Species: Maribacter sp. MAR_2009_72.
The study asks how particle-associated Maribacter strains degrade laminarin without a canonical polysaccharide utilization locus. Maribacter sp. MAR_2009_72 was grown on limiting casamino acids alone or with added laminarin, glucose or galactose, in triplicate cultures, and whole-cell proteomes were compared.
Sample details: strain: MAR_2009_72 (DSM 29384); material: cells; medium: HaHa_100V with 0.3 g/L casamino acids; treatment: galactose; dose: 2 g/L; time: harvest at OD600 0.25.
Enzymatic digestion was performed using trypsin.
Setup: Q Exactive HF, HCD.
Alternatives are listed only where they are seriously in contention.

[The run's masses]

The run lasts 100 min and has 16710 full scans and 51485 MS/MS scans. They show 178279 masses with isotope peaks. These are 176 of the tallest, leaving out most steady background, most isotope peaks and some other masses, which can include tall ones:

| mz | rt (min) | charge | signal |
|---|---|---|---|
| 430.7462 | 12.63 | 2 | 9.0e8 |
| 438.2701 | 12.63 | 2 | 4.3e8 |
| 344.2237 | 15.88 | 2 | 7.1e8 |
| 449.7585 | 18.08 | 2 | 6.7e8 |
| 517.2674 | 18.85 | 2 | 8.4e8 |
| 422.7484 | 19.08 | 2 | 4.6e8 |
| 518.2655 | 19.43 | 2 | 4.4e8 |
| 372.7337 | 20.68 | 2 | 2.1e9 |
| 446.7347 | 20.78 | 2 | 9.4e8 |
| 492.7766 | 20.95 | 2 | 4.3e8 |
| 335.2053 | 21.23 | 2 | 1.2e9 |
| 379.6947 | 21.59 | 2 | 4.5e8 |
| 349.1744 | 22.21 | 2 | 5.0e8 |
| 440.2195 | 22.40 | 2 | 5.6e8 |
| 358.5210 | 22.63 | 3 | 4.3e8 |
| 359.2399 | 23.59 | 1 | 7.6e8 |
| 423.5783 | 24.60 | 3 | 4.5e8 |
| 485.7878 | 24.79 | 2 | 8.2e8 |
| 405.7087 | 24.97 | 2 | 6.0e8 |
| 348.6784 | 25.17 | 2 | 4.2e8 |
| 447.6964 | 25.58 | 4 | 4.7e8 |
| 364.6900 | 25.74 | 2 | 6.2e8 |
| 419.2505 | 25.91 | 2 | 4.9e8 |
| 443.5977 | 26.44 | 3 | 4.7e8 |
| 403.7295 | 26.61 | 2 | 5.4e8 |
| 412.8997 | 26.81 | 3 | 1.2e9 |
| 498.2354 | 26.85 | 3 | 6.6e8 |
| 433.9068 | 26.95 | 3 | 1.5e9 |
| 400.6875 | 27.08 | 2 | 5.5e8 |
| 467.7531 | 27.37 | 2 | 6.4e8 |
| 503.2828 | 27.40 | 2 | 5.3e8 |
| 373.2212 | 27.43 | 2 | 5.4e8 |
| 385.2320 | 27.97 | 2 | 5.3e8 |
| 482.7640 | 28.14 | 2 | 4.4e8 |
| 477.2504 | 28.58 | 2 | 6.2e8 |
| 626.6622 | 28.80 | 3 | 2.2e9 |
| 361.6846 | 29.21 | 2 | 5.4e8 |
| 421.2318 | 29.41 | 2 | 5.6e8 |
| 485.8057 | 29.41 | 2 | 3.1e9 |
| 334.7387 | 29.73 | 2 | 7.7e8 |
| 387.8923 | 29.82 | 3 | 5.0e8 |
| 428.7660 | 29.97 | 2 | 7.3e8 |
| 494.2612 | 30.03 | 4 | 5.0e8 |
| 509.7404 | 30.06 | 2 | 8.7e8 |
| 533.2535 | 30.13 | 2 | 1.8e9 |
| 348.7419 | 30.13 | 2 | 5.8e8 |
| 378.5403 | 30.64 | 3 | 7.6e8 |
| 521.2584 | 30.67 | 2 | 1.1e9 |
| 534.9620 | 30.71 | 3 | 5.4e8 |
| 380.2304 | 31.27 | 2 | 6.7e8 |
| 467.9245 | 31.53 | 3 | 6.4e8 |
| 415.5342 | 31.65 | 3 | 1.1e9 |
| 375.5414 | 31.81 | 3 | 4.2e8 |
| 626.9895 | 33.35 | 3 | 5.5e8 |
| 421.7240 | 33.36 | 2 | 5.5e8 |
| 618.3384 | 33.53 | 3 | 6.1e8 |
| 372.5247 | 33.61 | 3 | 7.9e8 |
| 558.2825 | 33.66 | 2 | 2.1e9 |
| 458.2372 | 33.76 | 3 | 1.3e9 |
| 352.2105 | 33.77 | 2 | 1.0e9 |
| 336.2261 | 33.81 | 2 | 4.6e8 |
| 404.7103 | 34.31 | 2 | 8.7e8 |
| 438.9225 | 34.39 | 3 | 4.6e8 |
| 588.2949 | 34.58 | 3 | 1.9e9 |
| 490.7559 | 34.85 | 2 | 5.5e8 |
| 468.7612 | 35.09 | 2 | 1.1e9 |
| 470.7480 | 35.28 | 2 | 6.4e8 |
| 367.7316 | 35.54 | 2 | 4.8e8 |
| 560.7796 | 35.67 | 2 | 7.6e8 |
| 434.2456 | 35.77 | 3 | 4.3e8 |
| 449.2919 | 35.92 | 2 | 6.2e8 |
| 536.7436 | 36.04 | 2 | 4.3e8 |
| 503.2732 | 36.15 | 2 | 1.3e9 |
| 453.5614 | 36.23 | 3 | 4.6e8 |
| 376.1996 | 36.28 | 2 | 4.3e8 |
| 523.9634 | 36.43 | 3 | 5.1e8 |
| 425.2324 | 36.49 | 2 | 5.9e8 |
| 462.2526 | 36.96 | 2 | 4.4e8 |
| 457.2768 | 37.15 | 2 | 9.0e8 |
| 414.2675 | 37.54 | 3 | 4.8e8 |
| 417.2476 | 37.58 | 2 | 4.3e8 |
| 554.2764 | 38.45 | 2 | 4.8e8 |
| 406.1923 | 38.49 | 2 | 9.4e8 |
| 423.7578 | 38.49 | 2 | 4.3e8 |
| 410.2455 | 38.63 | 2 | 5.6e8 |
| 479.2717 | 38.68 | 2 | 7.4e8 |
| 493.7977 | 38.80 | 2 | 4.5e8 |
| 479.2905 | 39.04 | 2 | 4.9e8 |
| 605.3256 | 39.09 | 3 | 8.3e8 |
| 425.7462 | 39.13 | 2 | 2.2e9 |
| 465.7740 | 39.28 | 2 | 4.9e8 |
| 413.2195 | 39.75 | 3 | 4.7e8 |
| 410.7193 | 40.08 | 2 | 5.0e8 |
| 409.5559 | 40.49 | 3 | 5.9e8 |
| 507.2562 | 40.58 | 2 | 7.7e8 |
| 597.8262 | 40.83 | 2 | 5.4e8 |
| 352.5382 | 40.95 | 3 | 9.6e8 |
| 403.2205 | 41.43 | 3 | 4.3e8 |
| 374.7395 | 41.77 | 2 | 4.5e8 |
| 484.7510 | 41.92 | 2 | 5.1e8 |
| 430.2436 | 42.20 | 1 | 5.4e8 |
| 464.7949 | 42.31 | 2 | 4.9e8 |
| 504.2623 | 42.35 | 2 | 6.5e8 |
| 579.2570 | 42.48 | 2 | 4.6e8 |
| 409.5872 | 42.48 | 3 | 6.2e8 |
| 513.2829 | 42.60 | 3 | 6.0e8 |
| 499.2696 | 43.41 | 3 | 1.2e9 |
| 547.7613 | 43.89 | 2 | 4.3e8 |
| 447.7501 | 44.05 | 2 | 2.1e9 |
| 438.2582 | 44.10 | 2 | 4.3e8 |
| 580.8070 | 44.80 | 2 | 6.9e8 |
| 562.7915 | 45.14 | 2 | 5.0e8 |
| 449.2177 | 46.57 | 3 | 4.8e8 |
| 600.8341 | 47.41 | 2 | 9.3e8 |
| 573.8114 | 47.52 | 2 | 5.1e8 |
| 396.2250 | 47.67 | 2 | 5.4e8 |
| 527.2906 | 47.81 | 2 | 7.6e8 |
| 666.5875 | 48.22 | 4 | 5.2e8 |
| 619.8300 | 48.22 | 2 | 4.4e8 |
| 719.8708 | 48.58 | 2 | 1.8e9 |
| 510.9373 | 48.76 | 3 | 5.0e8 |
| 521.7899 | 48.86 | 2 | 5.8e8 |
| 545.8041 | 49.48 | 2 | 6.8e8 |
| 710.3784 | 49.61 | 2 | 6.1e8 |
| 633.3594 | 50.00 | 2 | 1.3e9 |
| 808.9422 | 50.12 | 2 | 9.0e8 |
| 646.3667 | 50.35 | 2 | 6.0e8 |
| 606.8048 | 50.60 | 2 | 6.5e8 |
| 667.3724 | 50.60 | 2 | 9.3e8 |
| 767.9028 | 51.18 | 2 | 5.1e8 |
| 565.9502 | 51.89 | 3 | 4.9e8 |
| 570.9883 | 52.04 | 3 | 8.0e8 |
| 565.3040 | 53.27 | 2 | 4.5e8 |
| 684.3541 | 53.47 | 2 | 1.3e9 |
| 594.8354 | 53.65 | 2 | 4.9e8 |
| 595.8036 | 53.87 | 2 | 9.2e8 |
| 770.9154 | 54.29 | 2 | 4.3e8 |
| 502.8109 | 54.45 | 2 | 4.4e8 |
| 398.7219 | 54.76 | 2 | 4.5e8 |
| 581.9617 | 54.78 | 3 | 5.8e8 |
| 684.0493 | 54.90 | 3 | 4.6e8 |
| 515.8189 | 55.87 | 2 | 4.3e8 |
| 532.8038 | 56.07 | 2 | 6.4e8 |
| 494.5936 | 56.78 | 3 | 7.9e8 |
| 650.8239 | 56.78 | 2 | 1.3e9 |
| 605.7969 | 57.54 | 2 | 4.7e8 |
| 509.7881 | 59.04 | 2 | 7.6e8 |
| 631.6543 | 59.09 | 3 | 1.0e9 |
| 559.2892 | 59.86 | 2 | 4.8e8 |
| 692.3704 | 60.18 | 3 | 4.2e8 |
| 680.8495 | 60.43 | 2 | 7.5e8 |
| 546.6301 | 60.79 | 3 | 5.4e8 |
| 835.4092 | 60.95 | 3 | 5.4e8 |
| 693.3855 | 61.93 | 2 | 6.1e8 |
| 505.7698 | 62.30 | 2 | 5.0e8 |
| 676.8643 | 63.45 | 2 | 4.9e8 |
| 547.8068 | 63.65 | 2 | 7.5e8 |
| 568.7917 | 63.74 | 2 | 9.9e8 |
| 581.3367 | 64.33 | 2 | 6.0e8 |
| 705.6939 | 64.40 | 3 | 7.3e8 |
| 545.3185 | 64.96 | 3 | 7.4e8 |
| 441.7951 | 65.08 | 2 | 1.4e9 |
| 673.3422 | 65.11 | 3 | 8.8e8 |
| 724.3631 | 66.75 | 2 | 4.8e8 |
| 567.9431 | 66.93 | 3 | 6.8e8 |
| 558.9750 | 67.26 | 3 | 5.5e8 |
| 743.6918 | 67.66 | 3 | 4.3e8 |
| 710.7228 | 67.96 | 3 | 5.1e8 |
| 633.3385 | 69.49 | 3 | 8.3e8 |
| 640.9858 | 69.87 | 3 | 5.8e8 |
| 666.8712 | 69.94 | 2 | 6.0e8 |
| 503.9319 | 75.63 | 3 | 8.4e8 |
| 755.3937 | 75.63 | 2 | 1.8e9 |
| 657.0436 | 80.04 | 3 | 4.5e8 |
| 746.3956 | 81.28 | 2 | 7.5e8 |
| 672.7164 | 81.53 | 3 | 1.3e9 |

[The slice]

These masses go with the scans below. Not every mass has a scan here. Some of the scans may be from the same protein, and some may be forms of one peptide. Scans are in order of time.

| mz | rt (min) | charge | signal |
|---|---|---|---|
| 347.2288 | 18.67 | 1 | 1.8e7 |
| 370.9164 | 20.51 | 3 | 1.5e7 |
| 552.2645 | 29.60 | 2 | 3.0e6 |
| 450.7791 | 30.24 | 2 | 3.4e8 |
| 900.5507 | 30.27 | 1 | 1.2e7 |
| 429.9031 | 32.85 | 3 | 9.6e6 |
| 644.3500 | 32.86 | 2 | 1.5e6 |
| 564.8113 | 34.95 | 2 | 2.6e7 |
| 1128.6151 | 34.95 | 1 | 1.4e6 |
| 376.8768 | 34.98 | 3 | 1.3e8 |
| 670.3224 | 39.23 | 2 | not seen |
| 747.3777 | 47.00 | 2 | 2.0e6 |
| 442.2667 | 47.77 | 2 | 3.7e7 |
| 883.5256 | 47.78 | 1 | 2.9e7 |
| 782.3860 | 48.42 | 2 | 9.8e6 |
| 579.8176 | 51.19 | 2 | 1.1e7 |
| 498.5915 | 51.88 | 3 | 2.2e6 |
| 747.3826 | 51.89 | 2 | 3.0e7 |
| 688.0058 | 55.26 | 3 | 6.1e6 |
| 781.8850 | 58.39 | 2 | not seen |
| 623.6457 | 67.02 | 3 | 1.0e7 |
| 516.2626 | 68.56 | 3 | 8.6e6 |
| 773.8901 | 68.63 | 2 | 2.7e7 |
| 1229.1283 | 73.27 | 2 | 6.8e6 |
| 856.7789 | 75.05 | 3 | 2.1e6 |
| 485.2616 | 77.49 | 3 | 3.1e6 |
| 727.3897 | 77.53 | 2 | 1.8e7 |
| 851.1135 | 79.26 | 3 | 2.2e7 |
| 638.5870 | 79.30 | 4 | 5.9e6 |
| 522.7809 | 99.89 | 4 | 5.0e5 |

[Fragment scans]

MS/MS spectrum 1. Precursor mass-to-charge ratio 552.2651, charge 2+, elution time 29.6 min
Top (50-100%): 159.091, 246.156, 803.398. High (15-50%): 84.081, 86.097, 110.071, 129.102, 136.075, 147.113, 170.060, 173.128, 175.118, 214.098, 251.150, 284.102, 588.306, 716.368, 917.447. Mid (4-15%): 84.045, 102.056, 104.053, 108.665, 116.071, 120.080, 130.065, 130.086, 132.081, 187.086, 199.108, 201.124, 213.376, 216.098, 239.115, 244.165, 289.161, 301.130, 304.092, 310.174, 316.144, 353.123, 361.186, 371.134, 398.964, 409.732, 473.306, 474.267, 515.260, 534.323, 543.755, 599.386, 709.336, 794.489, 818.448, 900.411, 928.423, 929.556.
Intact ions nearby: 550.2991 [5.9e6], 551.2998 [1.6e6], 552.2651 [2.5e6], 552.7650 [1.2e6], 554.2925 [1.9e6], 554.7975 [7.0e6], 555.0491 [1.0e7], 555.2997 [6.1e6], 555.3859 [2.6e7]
Fragment ions:
159.091 immonium W
246.156 y2
803.398 y7
86.097 immonium L/I
284.102 b2-NH3
917.447 y8
588.306 y5
175.118 y1
716.368 y6
216.098 internal-SQ
900.411 y8-NH3
474.267 y4
361.186 y3
301.130 b2
543.755 p-NH3(2+)
371.134 b3-NH3
84.045 immonium Q-NH3
Match: WNSQNLDAR
Posterior probability: 99%

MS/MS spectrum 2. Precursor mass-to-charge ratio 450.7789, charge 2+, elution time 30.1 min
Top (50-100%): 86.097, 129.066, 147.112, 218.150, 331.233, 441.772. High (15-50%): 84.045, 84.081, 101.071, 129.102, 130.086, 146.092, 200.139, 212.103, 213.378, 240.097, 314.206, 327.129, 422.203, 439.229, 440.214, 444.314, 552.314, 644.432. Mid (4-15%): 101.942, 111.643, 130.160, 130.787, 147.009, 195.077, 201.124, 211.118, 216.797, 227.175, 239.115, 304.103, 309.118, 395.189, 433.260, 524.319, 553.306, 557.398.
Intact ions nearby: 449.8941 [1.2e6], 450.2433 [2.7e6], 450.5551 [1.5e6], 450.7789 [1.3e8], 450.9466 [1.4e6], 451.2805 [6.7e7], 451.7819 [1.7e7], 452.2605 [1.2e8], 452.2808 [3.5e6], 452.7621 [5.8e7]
Fragment ions:
86.097 immonium L/I
441.772 p-H2O(2+)
218.150 y2
147.112 y1
331.233 y3
240.097 b2-NH3
129.102 y1-H2O
84.045 immonium Q-NH3
444.314 y4
644.432 y6
552.314 b5-H2O
130.086 y1-NH3
327.129 b3-NH3
84.081 immonium K-NH3
439.229 b4-H2O
101.071 a1
440.214 b4-NH3
314.206 y3-NH3
200.139 y2-H2O
557.398 y5
201.124 y2-NH3
227.175 internal-LI
553.306 b5-NH3
239.115 b2-H2O
Match: QQSLILAK
Posterior probability: 99%
From: DUF2911 domain-containing protein (SAMN05192545_1618, A0ABY0UEU1, Maribacter dokdonensis)

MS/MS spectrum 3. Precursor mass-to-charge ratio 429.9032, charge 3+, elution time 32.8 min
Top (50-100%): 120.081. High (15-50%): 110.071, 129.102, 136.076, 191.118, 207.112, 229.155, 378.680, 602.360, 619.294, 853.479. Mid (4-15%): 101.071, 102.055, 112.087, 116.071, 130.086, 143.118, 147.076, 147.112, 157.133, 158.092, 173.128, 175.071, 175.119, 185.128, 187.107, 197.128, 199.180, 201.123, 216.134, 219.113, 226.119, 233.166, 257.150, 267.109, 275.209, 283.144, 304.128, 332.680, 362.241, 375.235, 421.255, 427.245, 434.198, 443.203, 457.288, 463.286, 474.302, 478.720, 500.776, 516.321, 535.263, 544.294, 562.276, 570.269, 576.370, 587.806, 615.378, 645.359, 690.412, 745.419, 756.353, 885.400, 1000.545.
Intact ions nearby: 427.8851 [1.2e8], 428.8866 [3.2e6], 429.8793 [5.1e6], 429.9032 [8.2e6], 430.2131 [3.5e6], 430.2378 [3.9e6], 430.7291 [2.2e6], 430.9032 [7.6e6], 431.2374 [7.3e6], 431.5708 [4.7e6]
Fragment ions:
120.081 immonium F
129.102 y1-H2O
136.076 immonium Y
853.479 y7
463.286 y4
690.412 y6
147.112 y1
173.128 a2
576.370 y5
587.806 y10(2+)
201.123 b2
500.776 y8(2+)
362.241 y3
1000.545 y8
130.086 y1-NH3
544.294 y9(2+)
275.209 y2
427.245 y7(2+)
Match: ISSFYNITSKK
Posterior probability: 99%
Probably co-isolated: AFIAEHGSWNR, charge 3, m/z 429.88; its peaks: y1 175.119, b2 219.113, y4 562.276, y5 619.294, y6 756.353, y7 885.400

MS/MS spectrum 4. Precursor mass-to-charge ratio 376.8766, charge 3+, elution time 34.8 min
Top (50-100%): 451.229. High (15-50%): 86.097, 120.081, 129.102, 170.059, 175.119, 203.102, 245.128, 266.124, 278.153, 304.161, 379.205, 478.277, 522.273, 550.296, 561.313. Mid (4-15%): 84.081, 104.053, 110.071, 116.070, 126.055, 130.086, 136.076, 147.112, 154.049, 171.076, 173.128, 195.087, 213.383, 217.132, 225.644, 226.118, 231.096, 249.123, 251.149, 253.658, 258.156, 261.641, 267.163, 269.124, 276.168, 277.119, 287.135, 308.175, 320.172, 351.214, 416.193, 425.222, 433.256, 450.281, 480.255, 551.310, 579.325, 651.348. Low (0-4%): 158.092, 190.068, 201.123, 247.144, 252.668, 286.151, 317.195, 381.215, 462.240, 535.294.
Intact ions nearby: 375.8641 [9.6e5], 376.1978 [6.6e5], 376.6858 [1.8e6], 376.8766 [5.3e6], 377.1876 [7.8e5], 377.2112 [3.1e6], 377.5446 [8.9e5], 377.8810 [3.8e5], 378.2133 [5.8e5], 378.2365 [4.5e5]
Fragment ions:
451.229 y3
120.081 immonium F
175.119 y1
86.097 immonium L/I
304.161 y2
266.124 b3
561.313 b6-H2O
550.296 y4
379.205 b4
478.277 b5
110.071 immonium H
579.325 b6
226.118 y3(2+)
173.128 internal-VT-CO
249.123 internal-FE-CO
351.214 a4
277.119 internal-FE
195.087 internal-GH
450.281 a5
651.348 y5
251.149 internal-HL
287.135 y2-NH3
158.092 y1-NH3
286.151 y2-H2O
201.123 internal-VT
247.144 internal-VF
Match: AGHLVTVFER
Posterior probability: 99%

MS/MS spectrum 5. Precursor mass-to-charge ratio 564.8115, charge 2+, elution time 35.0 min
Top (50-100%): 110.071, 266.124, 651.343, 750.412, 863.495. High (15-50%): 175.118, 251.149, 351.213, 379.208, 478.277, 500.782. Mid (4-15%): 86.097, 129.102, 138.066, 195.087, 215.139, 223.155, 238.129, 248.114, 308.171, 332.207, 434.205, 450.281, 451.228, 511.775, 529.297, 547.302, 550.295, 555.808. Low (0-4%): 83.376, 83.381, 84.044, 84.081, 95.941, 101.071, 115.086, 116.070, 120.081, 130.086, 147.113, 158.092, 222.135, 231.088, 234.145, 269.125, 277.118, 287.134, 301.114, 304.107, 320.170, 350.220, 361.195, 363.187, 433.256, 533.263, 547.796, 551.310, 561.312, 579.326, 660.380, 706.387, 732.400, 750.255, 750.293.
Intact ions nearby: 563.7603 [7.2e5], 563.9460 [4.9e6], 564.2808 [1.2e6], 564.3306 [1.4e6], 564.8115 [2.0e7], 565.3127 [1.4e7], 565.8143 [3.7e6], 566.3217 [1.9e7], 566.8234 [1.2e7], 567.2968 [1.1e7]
Same neutral mass as scan 4, in a different charge state and at about the same time. The peaks in common include scan 4's b3, b4, b5, b6, y1, y3, y4 and y5.
Fragment ions:
750.412 y6
266.124 b3
863.495 y7
110.071 immonium H
651.343 y5
379.208 b4
500.782 y8(2+)
175.118 y1
251.149 internal-HL
351.213 a4
478.277 b5
248.114 b3-H2O
223.155 internal-HL-CO
550.295 y4
451.228 y3
555.808 p-H2O(2+)
86.097 immonium L/I
195.087 internal-GH
529.297 y9(2+)
450.281 a5
434.205 y3-NH3
308.171 internal-GHL
238.129 a3
158.092 y1-NH3
579.326 b6
561.312 b6-H2O
732.400 y6-H2O
101.071 a2
84.044 immonium E-H2O
277.118 internal-FE
120.081 immonium F
287.134 y2-NH3
350.220 internal-HLV
660.380 b7-H2O
361.195 b4-H2O
Match: AGHLVTVFER
Posterior probability: 99%

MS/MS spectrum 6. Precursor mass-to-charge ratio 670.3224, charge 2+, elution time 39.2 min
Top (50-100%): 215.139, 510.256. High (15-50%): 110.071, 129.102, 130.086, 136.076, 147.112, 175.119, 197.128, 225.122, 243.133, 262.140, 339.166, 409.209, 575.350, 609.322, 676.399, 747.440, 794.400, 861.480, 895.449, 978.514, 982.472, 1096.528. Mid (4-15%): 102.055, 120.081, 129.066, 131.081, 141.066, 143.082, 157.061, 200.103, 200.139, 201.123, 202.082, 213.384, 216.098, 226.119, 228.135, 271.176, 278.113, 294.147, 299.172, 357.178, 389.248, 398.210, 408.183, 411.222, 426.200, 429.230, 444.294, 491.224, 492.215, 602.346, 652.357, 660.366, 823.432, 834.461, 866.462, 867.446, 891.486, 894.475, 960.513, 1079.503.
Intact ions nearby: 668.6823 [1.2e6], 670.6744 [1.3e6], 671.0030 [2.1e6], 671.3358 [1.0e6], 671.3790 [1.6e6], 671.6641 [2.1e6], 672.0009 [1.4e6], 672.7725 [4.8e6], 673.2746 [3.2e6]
Fragment ions:
136.076 immonium Y
175.119 y1
823.432 y7
271.176 y2-NH3
444.294 y4
131.081 a2
660.366 y6
894.475 y8
216.098 b3
141.066 b2-H2O
Match: SAGDNAYTDVGIR picked at isotope +1
Posterior probability: 85%

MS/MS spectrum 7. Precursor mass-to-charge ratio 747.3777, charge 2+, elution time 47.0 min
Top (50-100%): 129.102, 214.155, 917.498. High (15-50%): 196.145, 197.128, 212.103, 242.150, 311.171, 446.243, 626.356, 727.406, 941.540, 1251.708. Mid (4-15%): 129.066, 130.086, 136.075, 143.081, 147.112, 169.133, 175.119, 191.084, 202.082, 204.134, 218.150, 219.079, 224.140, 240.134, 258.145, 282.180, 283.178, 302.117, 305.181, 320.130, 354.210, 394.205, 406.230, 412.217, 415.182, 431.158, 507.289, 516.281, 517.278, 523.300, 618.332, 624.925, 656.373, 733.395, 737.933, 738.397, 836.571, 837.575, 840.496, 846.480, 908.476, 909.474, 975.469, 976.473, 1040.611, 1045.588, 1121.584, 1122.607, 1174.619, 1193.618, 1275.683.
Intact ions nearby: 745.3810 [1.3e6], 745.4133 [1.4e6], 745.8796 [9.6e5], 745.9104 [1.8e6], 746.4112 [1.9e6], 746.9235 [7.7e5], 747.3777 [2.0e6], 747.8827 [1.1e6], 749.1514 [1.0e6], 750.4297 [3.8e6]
Fragment ions:
917.498 y7
175.119 y1
219.079 b2
302.117 b3-H2O
320.130 b3
191.084 a2
1045.588 y8
431.158 b4-H2O
523.300 y8(2+)
1275.683 y10
Match: SMTEKPAFWQLR
Posterior probability: 75%
From: DUF2911 domain-containing protein (SAMN05192545_1618, A0ABY0UEU1, Maribacter dokdonensis), if the peptide is right

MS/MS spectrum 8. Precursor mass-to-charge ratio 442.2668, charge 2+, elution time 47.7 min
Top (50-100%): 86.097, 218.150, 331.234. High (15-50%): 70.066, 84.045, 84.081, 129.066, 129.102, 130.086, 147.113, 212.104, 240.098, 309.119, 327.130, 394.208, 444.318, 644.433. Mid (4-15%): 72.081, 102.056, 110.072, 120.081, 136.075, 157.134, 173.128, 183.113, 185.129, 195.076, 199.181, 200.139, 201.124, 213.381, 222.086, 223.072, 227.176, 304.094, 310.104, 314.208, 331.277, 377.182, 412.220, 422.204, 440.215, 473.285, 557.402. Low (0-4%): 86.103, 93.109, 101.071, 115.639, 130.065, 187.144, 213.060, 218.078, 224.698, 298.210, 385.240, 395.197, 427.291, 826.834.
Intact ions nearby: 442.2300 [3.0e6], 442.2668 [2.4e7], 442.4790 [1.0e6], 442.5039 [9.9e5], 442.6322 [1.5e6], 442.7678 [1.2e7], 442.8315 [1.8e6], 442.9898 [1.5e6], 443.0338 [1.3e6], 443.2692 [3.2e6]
Compared with scan 2, this peptide measures about 17.02 Da lighter. Shared peaks include that scan's y1, y2, y3, y4, y5 and y6.
Fragment ions:
86.097 immonium L/I
331.234 y3
218.150 y2
147.113 y1
240.098 b2
327.130 b3
444.318 y4
84.045 a1
129.102 y1-H2O
644.433 y6
130.086 y1-NH3
309.119 b3-H2O
84.081 immonium K-NH3
212.104 a2
412.220 a4
227.176 internal-LI
314.208 y3-NH3
422.204 b4-H2O
440.215 b4
200.139 y2-H2O
201.124 y2-NH3
223.072 b2-NH3
557.402 y5
199.181 internal-LI-CO
185.129 internal-LA
310.104 b3-NH3
222.086 b2-H2O
157.134 internal-LA-CO
298.210 internal-ILA
427.291 y4-NH3
101.071 immonium Q
Match: (pyro)-QQSLILAK
Posterior probability: 99%
From: DUF2911 domain-containing protein (SAMN05192545_1618, A0ABY0UEU1, Maribacter dokdonensis)

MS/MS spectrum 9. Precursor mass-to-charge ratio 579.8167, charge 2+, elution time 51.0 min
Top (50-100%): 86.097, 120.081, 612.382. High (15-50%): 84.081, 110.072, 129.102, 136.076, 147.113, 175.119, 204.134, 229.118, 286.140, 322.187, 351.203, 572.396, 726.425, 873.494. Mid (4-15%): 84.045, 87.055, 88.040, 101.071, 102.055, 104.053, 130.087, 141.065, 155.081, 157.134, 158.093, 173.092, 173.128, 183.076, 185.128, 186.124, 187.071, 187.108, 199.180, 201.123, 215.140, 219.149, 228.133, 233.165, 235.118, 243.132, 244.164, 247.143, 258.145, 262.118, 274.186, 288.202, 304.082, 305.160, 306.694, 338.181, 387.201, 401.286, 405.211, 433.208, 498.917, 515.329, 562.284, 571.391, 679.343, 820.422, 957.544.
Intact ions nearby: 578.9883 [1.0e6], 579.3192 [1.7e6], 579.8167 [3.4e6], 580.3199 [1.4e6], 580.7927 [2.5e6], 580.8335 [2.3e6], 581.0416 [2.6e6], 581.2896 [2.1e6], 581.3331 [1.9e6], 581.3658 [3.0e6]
Fragment ions:
612.382 y6
86.097 immonium L/I
120.081 immonium F
726.425 y7
175.119 y1
873.494 y8
286.140 b3
187.071 b2
219.149 internal-VF-CO
262.118 internal-FN
258.145 a3
87.055 immonium N
306.694 y6(2+)
515.329 y5
405.211 a4
185.128 internal-AI
433.208 b4
155.081 internal-PG
157.134 internal-AI-CO
274.186 y2
158.093 y1-NH3
88.040 immonium D
247.143 internal-VF
Match: ADVFNPGAIVR
Posterior probability: 99%
From: Pesticidal protein Cry15Aa (CJ263_16555, A0A223V8R2, Maribacter cobaltidurans)

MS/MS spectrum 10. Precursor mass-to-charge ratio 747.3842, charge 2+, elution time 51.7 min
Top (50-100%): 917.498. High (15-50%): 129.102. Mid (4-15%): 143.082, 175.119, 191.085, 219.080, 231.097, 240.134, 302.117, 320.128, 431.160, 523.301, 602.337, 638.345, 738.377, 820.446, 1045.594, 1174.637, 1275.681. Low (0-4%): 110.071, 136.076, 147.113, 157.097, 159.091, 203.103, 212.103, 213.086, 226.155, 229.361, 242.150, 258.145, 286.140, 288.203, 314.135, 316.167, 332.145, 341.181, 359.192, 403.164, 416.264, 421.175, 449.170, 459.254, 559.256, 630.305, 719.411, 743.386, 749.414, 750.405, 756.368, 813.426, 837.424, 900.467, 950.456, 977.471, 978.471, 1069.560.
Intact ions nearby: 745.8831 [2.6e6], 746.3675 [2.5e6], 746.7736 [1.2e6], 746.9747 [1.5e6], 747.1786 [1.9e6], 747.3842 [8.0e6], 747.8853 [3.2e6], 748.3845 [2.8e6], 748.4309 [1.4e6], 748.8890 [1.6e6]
Fragment ions:
917.498 y7
240.134 internal-EK-H2O
219.080 b2
302.117 b3-H2O
1045.594 y8
191.085 a2
320.128 b3
431.160 b4-H2O
523.301 y8(2+)
231.097 internal-TE
1174.637 y9
602.337 y4
1275.681 y10
175.119 y1
638.345 y10(2+)
820.446 y6
738.377 p-H2O(2+)
749.414 y5
213.086 internal-TE-H2O
359.192 internal-TEK
341.181 internal-TEK-H2O
449.170 b4
900.467 y7-NH3
203.103 internal-TE-CO
258.145 internal-EK
459.254 y7(2+)
159.091 immonium W
416.264 y3
226.155 internal-KP
288.203 y2
242.150 internal-QL
421.175 a4
743.386 internal-PAFWQL
316.167 internal-PAF
559.256 b5-H2O
630.305 internal-PAFWQ
Match: SMTEKPAFWQLR
Posterior probability: 99%
From: DUF2911 domain-containing protein (SAMN05192545_1618, A0ABY0UEU1, Maribacter dokdonensis)

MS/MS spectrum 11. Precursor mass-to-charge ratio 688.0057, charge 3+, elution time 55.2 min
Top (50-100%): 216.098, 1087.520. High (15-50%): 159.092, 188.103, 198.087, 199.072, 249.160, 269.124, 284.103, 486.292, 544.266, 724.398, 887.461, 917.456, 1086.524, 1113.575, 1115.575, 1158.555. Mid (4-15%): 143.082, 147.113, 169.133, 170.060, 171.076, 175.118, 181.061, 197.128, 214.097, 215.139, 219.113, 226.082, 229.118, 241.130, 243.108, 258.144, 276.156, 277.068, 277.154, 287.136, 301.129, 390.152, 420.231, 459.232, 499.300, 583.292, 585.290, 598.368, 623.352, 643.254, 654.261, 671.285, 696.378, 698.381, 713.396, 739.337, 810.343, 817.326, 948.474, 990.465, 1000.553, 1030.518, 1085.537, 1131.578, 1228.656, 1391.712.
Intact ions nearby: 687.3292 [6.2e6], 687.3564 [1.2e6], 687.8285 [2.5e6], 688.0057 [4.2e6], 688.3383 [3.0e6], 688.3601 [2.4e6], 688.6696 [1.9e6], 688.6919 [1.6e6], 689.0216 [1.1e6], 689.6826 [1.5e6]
Fragment ions:
486.292 y4
159.092 immonium W
887.461 y7
1115.575 y9
724.398 y6
284.103 b2-NH3
1228.656 y10
1000.553 y8
147.113 y1
623.352 y5
654.261 b5-NH3
301.129 b2
258.144 y2-H2O
276.156 y2
671.285 b5
1391.712 y11
817.326 b6-NH3
Match: WNNQQYLDIYTHPLEK
Posterior probability: 99%

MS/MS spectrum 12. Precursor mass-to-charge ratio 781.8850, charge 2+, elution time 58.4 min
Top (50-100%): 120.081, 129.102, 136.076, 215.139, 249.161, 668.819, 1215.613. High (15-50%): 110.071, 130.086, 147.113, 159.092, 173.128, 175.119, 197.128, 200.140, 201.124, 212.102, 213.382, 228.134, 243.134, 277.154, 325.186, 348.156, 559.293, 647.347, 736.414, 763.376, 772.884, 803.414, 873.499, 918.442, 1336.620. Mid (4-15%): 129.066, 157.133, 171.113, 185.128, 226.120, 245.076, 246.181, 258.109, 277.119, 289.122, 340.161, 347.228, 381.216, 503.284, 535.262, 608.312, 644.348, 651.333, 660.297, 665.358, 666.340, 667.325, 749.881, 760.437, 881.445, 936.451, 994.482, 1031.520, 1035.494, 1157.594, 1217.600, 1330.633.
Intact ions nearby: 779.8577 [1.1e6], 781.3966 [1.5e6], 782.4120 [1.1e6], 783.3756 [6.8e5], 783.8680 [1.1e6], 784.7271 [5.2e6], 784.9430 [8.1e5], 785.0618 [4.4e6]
Fragment ions:
1215.613 y11
201.124 b2
175.119 y1
918.442 y8
559.293 y5
173.128 a2
803.414 y7
348.156 b3
772.884 p-H2O(2+)
608.312 y11(2+)
1031.520 y9
749.881 p-CH4SO(2+)
Match: SIM(ox)PSLDMLGVNNR
Posterior probability: 85%
Alternative assignments: SIM(ox)PSIDMLGVNNR (prob. 15%)
I/L variants: identical fragment masses.
From: Indole-3-glycerol phosphate synthase (trpC, A0ABY0U2C4, Maribacter dokdonensis)

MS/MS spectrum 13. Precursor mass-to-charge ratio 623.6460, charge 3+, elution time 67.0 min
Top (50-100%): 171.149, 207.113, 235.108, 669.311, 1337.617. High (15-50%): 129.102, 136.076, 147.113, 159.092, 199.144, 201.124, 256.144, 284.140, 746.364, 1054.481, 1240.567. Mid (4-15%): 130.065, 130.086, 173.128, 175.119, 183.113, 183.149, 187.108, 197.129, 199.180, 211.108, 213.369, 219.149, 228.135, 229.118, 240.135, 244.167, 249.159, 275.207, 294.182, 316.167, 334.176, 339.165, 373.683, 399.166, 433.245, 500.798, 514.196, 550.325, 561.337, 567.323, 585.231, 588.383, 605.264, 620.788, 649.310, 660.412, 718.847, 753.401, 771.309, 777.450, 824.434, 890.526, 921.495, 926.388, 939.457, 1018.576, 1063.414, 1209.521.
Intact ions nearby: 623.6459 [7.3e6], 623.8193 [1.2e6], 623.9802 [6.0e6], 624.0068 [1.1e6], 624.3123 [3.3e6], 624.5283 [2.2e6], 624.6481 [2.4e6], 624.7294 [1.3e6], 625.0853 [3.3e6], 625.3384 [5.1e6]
Fragment ions:
171.149 a2
669.311 y10(2+)
1337.617 y10
235.108 internal-SF
207.113 internal-SF-CO
199.144 b2
129.102 y1-H2O
136.076 immonium Y
1054.481 y8
159.092 immonium W
284.140 internal-PW
1240.567 y9
147.113 y1
256.144 internal-PW-CO
334.176 internal-VSF
316.167 internal-VSF-H2O
824.434 y6
939.457 y7
275.207 y2
514.196 internal-PWDD
399.166 internal-PWD
130.086 y1-NH3
718.847 y11(2+)
753.401 y5
620.788 y9(2+)
771.309 internal-PWDDAW
433.245 b4
187.108 internal-VS
197.129 internal-VP
585.231 internal-PWDDA
Match: VVSFVPWDDAWYEKK
Posterior probability: 99%

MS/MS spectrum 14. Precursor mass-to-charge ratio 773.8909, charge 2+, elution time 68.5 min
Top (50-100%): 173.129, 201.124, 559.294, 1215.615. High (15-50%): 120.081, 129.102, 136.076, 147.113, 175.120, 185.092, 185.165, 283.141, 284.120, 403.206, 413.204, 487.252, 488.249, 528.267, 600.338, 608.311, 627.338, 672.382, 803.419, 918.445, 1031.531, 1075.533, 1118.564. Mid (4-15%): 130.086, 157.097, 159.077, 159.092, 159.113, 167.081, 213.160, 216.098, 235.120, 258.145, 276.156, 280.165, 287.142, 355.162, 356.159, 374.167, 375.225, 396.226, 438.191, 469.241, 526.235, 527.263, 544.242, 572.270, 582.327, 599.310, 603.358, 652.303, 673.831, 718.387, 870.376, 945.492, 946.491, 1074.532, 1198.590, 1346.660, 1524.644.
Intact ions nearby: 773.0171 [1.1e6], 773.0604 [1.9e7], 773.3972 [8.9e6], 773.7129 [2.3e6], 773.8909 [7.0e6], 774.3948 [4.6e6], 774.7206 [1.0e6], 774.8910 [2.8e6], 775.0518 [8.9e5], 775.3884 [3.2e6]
Compared with scan 12, this peptide measures about 15.99 Da lighter. The peaks in common include scan 12's b2, y1, y5, y7, y8, y9, y11 and y11(2+).
Fragment ions:
1215.615 y11
201.124 b2
173.129 a2
559.294 y5
608.311 y11(2+)
918.445 y8
803.419 y7
1118.564 y10
672.382 y6
1031.531 y9
413.204 internal-PSLD
129.102 internal-GV-CO
185.092 internal-PS
403.206 y3
175.120 y1
544.242 internal-PSLDM
157.097 internal-GV
673.831 y12(2+)
1346.660 y12
167.081 internal-PS-H2O
1198.590 y11-NH3
599.310 y11-H2O(2+)
Match: SIMPSLDMLGVNNR
Posterior probability: 85%
Alternative assignments: SIMPSIDMLGVNNR (prob. 15%)
I/L variants: identical fragment masses.
From: Indole-3-glycerol phosphate synthase (trpC, A0ABY0U2C4, Maribacter dokdonensis)
Probably co-isolated: TGSQIIPADATSVEDLDNLVEK, charge 3, m/z 772.39; its peaks: y1 147.113, b2 159.077, y2 276.156, b4 374.167, y3 375.225, b5 487.252, b6 600.338, y8 945.492, y9 1074.532

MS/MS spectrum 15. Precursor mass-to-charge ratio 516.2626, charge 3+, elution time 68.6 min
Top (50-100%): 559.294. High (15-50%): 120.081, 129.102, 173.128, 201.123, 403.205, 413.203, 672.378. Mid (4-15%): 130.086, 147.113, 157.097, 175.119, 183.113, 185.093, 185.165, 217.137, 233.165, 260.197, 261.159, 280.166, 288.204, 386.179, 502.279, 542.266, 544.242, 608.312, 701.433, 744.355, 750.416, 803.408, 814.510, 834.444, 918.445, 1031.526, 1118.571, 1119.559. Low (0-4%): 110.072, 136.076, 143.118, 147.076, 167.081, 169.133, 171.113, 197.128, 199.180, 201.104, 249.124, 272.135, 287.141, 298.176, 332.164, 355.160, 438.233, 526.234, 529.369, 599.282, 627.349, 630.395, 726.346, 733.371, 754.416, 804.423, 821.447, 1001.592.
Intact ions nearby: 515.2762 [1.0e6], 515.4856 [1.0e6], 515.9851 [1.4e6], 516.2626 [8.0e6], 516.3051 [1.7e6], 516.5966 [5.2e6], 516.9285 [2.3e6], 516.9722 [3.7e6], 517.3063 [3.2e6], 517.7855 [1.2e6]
Same neutral mass as scan 14, in a different charge state and at about the same time. Recurring here: scan 14's y1, y3, y5, y6, y8, y9, y10 and y11(2+).
Fragment ions:
559.294 y5
173.128 a2
413.203 internal-PSLD
201.123 b2
129.102 internal-GV-CO
672.378 y6
403.205 y3
175.119 y1
544.242 internal-PSLDM
502.279 y4
918.445 y8
185.093 internal-PS
1118.571 y10
542.266 y5-NH3
157.097 internal-GV
386.179 y3-NH3
608.312 y11(2+)
1031.526 y9
280.166 internal-PSL-H2O
744.355 b7
183.113 b2-H2O
171.113 internal-LG
726.346 b7-H2O
272.135 y2-NH3
332.164 b3
143.118 internal-LG-CO
298.176 internal-PSL
167.081 internal-PS-H2O
Match: SIMPSLDMLGVNNR
Posterior probability: 85%
Alternative assignments: SIMPSIDMLGVNNR (prob. 15%)
I/L variants: identical fragment masses.
From: Indole-3-glycerol phosphate synthase (trpC, A0ABY0U2C4, Maribacter dokdonensis)

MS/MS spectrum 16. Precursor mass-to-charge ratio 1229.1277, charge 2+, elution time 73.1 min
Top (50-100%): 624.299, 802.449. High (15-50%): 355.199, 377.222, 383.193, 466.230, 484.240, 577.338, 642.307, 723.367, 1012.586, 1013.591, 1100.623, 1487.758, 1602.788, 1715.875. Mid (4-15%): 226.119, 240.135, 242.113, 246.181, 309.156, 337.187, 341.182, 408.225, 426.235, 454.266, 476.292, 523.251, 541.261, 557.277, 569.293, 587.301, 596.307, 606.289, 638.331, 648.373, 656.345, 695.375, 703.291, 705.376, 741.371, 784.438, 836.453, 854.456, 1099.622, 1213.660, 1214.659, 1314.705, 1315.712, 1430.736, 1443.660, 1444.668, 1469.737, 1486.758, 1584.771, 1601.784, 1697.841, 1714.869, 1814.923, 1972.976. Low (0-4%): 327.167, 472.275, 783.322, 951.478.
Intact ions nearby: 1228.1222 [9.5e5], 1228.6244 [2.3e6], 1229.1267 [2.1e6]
Fragment ions: -
Match: none found

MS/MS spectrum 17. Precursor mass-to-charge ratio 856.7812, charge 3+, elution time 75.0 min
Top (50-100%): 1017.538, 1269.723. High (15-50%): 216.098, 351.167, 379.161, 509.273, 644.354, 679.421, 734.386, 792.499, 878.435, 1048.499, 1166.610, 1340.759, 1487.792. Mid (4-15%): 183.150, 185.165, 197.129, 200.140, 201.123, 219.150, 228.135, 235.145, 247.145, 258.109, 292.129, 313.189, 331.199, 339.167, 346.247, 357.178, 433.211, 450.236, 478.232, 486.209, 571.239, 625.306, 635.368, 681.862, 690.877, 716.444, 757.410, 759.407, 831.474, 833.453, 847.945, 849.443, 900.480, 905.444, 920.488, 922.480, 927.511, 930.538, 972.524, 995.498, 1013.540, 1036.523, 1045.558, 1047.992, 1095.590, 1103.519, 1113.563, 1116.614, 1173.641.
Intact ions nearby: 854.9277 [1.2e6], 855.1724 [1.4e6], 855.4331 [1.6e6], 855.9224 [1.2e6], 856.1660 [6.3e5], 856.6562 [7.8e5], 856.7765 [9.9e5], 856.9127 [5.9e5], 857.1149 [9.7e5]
Fragment ions:
1269.723 y11
216.098 b3
351.167 a4
379.161 b4
1487.792 y13
509.273 internal-YVFV
1340.759 y12
1045.558 y18(2+)
292.129 internal-GAY
478.232 b5
716.444 y6
635.368 y11(2+)
357.178 internal-VEQ
450.236 a5
930.538 y8
922.480 y16(2+)
831.474 y7
339.167 internal-VEQ-H2O
625.306 b6
849.443 y15-NH3(2+)
346.247 y3
Match: SGAYVFVEQVM(ox)APELVDAWIAKK picked at isotope +1
Posterior probability: 99%

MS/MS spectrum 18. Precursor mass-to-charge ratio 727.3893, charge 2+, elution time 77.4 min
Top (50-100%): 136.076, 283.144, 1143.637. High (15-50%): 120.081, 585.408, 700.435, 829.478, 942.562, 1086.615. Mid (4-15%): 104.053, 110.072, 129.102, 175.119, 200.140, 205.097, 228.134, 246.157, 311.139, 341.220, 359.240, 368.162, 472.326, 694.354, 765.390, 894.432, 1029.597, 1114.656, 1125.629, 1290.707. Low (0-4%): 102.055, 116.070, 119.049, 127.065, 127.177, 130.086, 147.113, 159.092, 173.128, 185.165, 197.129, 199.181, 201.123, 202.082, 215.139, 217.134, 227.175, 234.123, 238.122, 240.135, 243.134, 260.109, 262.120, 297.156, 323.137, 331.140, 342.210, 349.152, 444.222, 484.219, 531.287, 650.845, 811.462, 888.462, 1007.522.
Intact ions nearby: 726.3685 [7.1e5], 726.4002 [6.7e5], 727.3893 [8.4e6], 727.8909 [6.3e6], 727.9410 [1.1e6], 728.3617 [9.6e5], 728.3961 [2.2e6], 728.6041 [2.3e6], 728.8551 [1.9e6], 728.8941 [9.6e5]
Fragment ions:
1143.637 y11
283.144 a2
136.076 immonium Y
120.081 immonium F
829.478 y7
700.435 y6
585.408 y5
1086.615 y10
942.562 y8
359.240 y3
311.139 b2
1029.597 y9
175.119 y1
472.326 y4
1290.707 y12
246.157 y2
1125.629 y11-H2O
368.162 b3
205.097 internal-FG
262.120 internal-FGG
243.134 internal-LE
201.123 internal-SL
173.128 internal-SL-CO
342.210 y3-NH3
102.055 immonium E
202.082 internal-GGS
811.462 y7-H2O
227.175 internal-LI
199.181 internal-LI-CO
349.152 internal-FGGS
215.139 internal-LE-CO
Match: YFGGSLEDLILAR
Posterior probability: 70%
Alternative assignments: YFGGSLEDLIIAR (prob. 15%); YFGGSLEDLLLAR (prob. 15%)
I/L variants: identical fragment masses.
From: Indole-3-glycerol phosphate synthase (trpC, A0ABY0U2C4, Maribacter dokdonensis)

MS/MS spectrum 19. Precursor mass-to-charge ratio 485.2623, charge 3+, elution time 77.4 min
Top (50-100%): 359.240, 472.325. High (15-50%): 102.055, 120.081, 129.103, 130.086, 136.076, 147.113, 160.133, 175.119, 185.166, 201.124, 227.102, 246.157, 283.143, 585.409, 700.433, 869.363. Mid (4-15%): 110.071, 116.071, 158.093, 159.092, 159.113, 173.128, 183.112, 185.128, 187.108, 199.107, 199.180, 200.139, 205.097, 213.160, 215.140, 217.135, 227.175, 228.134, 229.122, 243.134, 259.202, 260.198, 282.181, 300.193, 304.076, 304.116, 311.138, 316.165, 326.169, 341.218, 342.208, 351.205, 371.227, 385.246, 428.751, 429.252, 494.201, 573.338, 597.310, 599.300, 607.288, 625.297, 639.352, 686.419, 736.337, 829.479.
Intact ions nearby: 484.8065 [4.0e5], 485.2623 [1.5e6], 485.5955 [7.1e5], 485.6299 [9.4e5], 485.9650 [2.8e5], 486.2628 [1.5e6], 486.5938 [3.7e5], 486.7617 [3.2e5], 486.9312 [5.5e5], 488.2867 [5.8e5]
Fragment ions:
359.240 y3
472.325 y4
136.076 immonium Y
120.081 immonium F
700.433 y6
175.119 y1
246.157 y2
585.409 y5
283.143 a2
102.055 immonium E
201.124 internal-SL
869.363 b8
829.479 y7
199.180 internal-LI-CO
342.208 y3-NH3
173.128 internal-SL-CO
243.134 internal-LE
227.175 internal-LI
311.138 b2
205.097 internal-FG
185.128 internal-LA
607.288 b6-H2O
158.093 y1-NH3
736.337 b7-H2O
494.201 b5-H2O
183.112 internal-SL-H2O
215.140 internal-LE-CO
625.297 b6
Match: YFGGSLEDLILAR
Posterior probability: 70%
Alternative assignments: YFGGSLEDLIIAR (prob. 15%); YFGGSLEDLLLAR (prob. 15%)
I/L variants: identical fragment masses.
From: Indole-3-glycerol phosphate synthase (trpC, A0ABY0U2C4, Maribacter dokdonensis)

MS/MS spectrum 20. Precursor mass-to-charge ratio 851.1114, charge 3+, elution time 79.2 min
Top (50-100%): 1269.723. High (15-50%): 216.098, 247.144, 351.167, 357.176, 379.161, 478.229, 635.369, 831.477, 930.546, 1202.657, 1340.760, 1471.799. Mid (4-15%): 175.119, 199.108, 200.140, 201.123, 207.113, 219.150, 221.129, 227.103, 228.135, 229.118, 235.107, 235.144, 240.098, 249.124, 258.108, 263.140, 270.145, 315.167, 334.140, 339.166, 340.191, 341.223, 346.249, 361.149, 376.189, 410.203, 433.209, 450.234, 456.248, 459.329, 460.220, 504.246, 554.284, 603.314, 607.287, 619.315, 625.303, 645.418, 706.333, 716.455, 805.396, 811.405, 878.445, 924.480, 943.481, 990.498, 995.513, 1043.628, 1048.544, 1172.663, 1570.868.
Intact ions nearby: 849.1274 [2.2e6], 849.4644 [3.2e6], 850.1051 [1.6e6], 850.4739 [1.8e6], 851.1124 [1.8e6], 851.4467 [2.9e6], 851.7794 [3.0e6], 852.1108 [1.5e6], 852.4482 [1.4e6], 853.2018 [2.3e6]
Fragment ions:
1269.723 y11
216.098 b3
1471.799 y13
1340.760 y12
379.161 b4
351.167 a4
357.176 internal-VEQ
635.369 y11(2+)
478.229 b5
831.477 y7
247.144 internal-VF
930.546 y8
219.150 internal-VF-CO
258.108 internal-EQ
1043.628 y9
207.113 internal-AY-CO
716.455 y6
339.166 internal-VEQ-H2O
450.234 a5
625.303 b6
228.135 internal-QV
1570.868 y14
504.246 internal-FVEQ
200.140 internal-AK
235.144 internal-YV-CO
227.103 internal-PE
229.118 internal-VE
235.107 internal-AY
346.249 y3
240.098 internal-EQ-H2O
1172.663 y10
376.189 internal-FVE
201.123 internal-VE-CO
460.220 b5-H2O
607.287 b6-H2O
199.108 internal-PE-CO
554.284 internal-PELVD
361.149 b4-H2O
459.329 y4
456.248 internal-VEQV
263.140 internal-YV
645.418 y5
Match: SGAYVFVEQVMAPELVDAWIAKK
Posterior probability: 99%

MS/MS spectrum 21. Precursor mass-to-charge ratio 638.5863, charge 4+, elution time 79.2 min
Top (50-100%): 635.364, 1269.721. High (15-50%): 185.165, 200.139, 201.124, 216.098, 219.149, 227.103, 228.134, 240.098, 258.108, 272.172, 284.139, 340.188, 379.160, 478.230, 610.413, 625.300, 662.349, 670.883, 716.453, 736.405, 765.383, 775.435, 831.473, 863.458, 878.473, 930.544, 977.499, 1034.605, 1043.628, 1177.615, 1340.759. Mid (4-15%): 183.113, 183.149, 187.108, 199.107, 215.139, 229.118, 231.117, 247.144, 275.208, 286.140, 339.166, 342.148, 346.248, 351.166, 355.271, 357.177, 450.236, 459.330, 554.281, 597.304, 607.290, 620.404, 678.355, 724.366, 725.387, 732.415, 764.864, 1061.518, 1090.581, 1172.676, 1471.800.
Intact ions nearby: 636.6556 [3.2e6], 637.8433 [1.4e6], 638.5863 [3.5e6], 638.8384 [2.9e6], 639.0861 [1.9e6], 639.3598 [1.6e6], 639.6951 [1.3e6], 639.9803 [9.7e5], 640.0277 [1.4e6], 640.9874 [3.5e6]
Same neutral mass as scan 20, in a different charge state and at about the same time. Shared peaks include scan 20's y7, y8, y9, y10, y11, y11(2+), y12 and y13.
Fragment ions:
635.364 y11(2+)
1269.721 y11
625.300 b6
831.473 y7
227.103 internal-PE
670.883 y12(2+)
1043.628 y9
930.544 y8
478.230 b5
228.134 internal-QV
201.124 internal-VE-CO
216.098 b3
736.405 y13(2+)
340.188 internal-PEL
379.160 b4
219.149 internal-VF-CO
240.098 internal-EQ-H2O
716.453 y6
200.139 internal-AK
1340.759 y12
258.108 internal-EQ
247.144 internal-VF
1172.676 y10
357.177 internal-VEQ
229.118 internal-VE
199.107 internal-PE-CO
351.166 a4
724.366 b7
607.290 b6-H2O
231.117 internal-VM
339.166 internal-VEQ-H2O
286.140 internal-VDA
346.248 y3
450.236 a5
459.330 y4
275.208 y2
597.304 a6
1471.800 y13
554.281 internal-PELVD
Match: SGAYVFVEQVMAPELVDAWIAKK
Posterior probability: 99%

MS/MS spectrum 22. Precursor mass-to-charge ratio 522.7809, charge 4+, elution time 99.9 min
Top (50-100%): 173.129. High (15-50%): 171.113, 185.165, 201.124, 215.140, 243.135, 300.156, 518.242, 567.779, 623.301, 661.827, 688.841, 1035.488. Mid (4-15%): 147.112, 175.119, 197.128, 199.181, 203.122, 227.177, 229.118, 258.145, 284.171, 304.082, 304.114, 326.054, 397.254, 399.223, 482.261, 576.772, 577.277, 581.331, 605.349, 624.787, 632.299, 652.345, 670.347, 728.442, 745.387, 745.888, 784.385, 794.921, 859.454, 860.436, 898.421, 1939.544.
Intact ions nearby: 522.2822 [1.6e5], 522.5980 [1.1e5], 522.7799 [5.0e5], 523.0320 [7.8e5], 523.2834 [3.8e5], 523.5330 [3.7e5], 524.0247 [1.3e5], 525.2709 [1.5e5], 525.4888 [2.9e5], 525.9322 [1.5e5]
Fragment ions: -
Match: no peptide assigned

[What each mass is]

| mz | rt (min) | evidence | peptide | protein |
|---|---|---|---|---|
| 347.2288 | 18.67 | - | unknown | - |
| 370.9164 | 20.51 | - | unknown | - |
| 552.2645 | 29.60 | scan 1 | WNSQNLDAR | - |
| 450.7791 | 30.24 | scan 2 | QQSLILAK | DUF2911 domain-containing protein (A0ABY0UEU1) |
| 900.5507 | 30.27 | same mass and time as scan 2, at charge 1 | QQSLILAK | DUF2911 domain-containing protein (A0ABY0UEU1) |
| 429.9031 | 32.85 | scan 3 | ISSFYNITSKK | - |
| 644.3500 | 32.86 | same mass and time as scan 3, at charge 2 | ISSFYNITSKK | - |
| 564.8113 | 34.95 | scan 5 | AGHLVTVFER | - |
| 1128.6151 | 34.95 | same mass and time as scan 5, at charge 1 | AGHLVTVFER | - |
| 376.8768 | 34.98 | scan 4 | AGHLVTVFER | - |
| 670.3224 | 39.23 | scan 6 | SAGDNAYTDVGIR picked at isotope +1 | - |
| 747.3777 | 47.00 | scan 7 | SMTEKPAFWQLR (uncertain) | DUF2911 domain-containing protein (A0ABY0UEU1), if the peptide is right |
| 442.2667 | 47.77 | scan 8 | (pyro)-QQSLILAK | DUF2911 domain-containing protein (A0ABY0UEU1) |
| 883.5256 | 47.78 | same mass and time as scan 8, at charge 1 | (pyro)-QQSLILAK | DUF2911 domain-containing protein (A0ABY0UEU1) |
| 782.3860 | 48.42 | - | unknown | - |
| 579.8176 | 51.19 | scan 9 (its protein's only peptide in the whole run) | ADVFNPGAIVR | Pesticidal protein Cry15Aa (A0A223V8R2) (rests on one peptide) |
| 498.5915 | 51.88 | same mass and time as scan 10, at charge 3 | SMTEKPAFWQLR | DUF2911 domain-containing protein (A0ABY0UEU1) |
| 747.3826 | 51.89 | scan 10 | SMTEKPAFWQLR | DUF2911 domain-containing protein (A0ABY0UEU1) |
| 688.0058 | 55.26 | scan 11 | WNNQQYLDIYTHPLEK | - |
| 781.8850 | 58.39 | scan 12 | SIM(ox)PSLDMLGVNNR | trpC |
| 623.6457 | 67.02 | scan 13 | VVSFVPWDDAWYEKK | - |
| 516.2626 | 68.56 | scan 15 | SIMPSLDMLGVNNR | trpC |
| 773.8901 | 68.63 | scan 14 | SIMPSLDMLGVNNR | trpC |
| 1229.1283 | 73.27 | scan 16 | unknown | - |
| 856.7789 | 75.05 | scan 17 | SGAYVFVEQVM(ox)APELVDAWIAKK picked at isotope +1 | - |
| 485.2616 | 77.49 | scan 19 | YFGGSLEDLILAR (I or L uncertain) | trpC |
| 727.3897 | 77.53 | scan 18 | YFGGSLEDLILAR (I or L uncertain) | trpC |
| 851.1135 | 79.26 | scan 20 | SGAYVFVEQVMAPELVDAWIAKK | - |
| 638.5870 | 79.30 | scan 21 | SGAYVFVEQVMAPELVDAWIAKK | - |
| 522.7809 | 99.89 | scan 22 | unknown | - |

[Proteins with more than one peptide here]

- Scans 2, 8 and 10: 2 peptides of DUF2911 domain-containing protein (SAMN05192545_1618, A0ABY0UEU1, Maribacter dokdonensis). These scans cover residues 222-241 of its 281 residues. Scan 7 may belong here too.
- Scans 12, 14, 15, 18 and 19: 2 peptides of Indole-3-glycerol phosphate synthase (trpC, A0ABY0U2C4, Maribacter dokdonensis). These scans cover residues 115-127 and 196-209 of its 284 residues.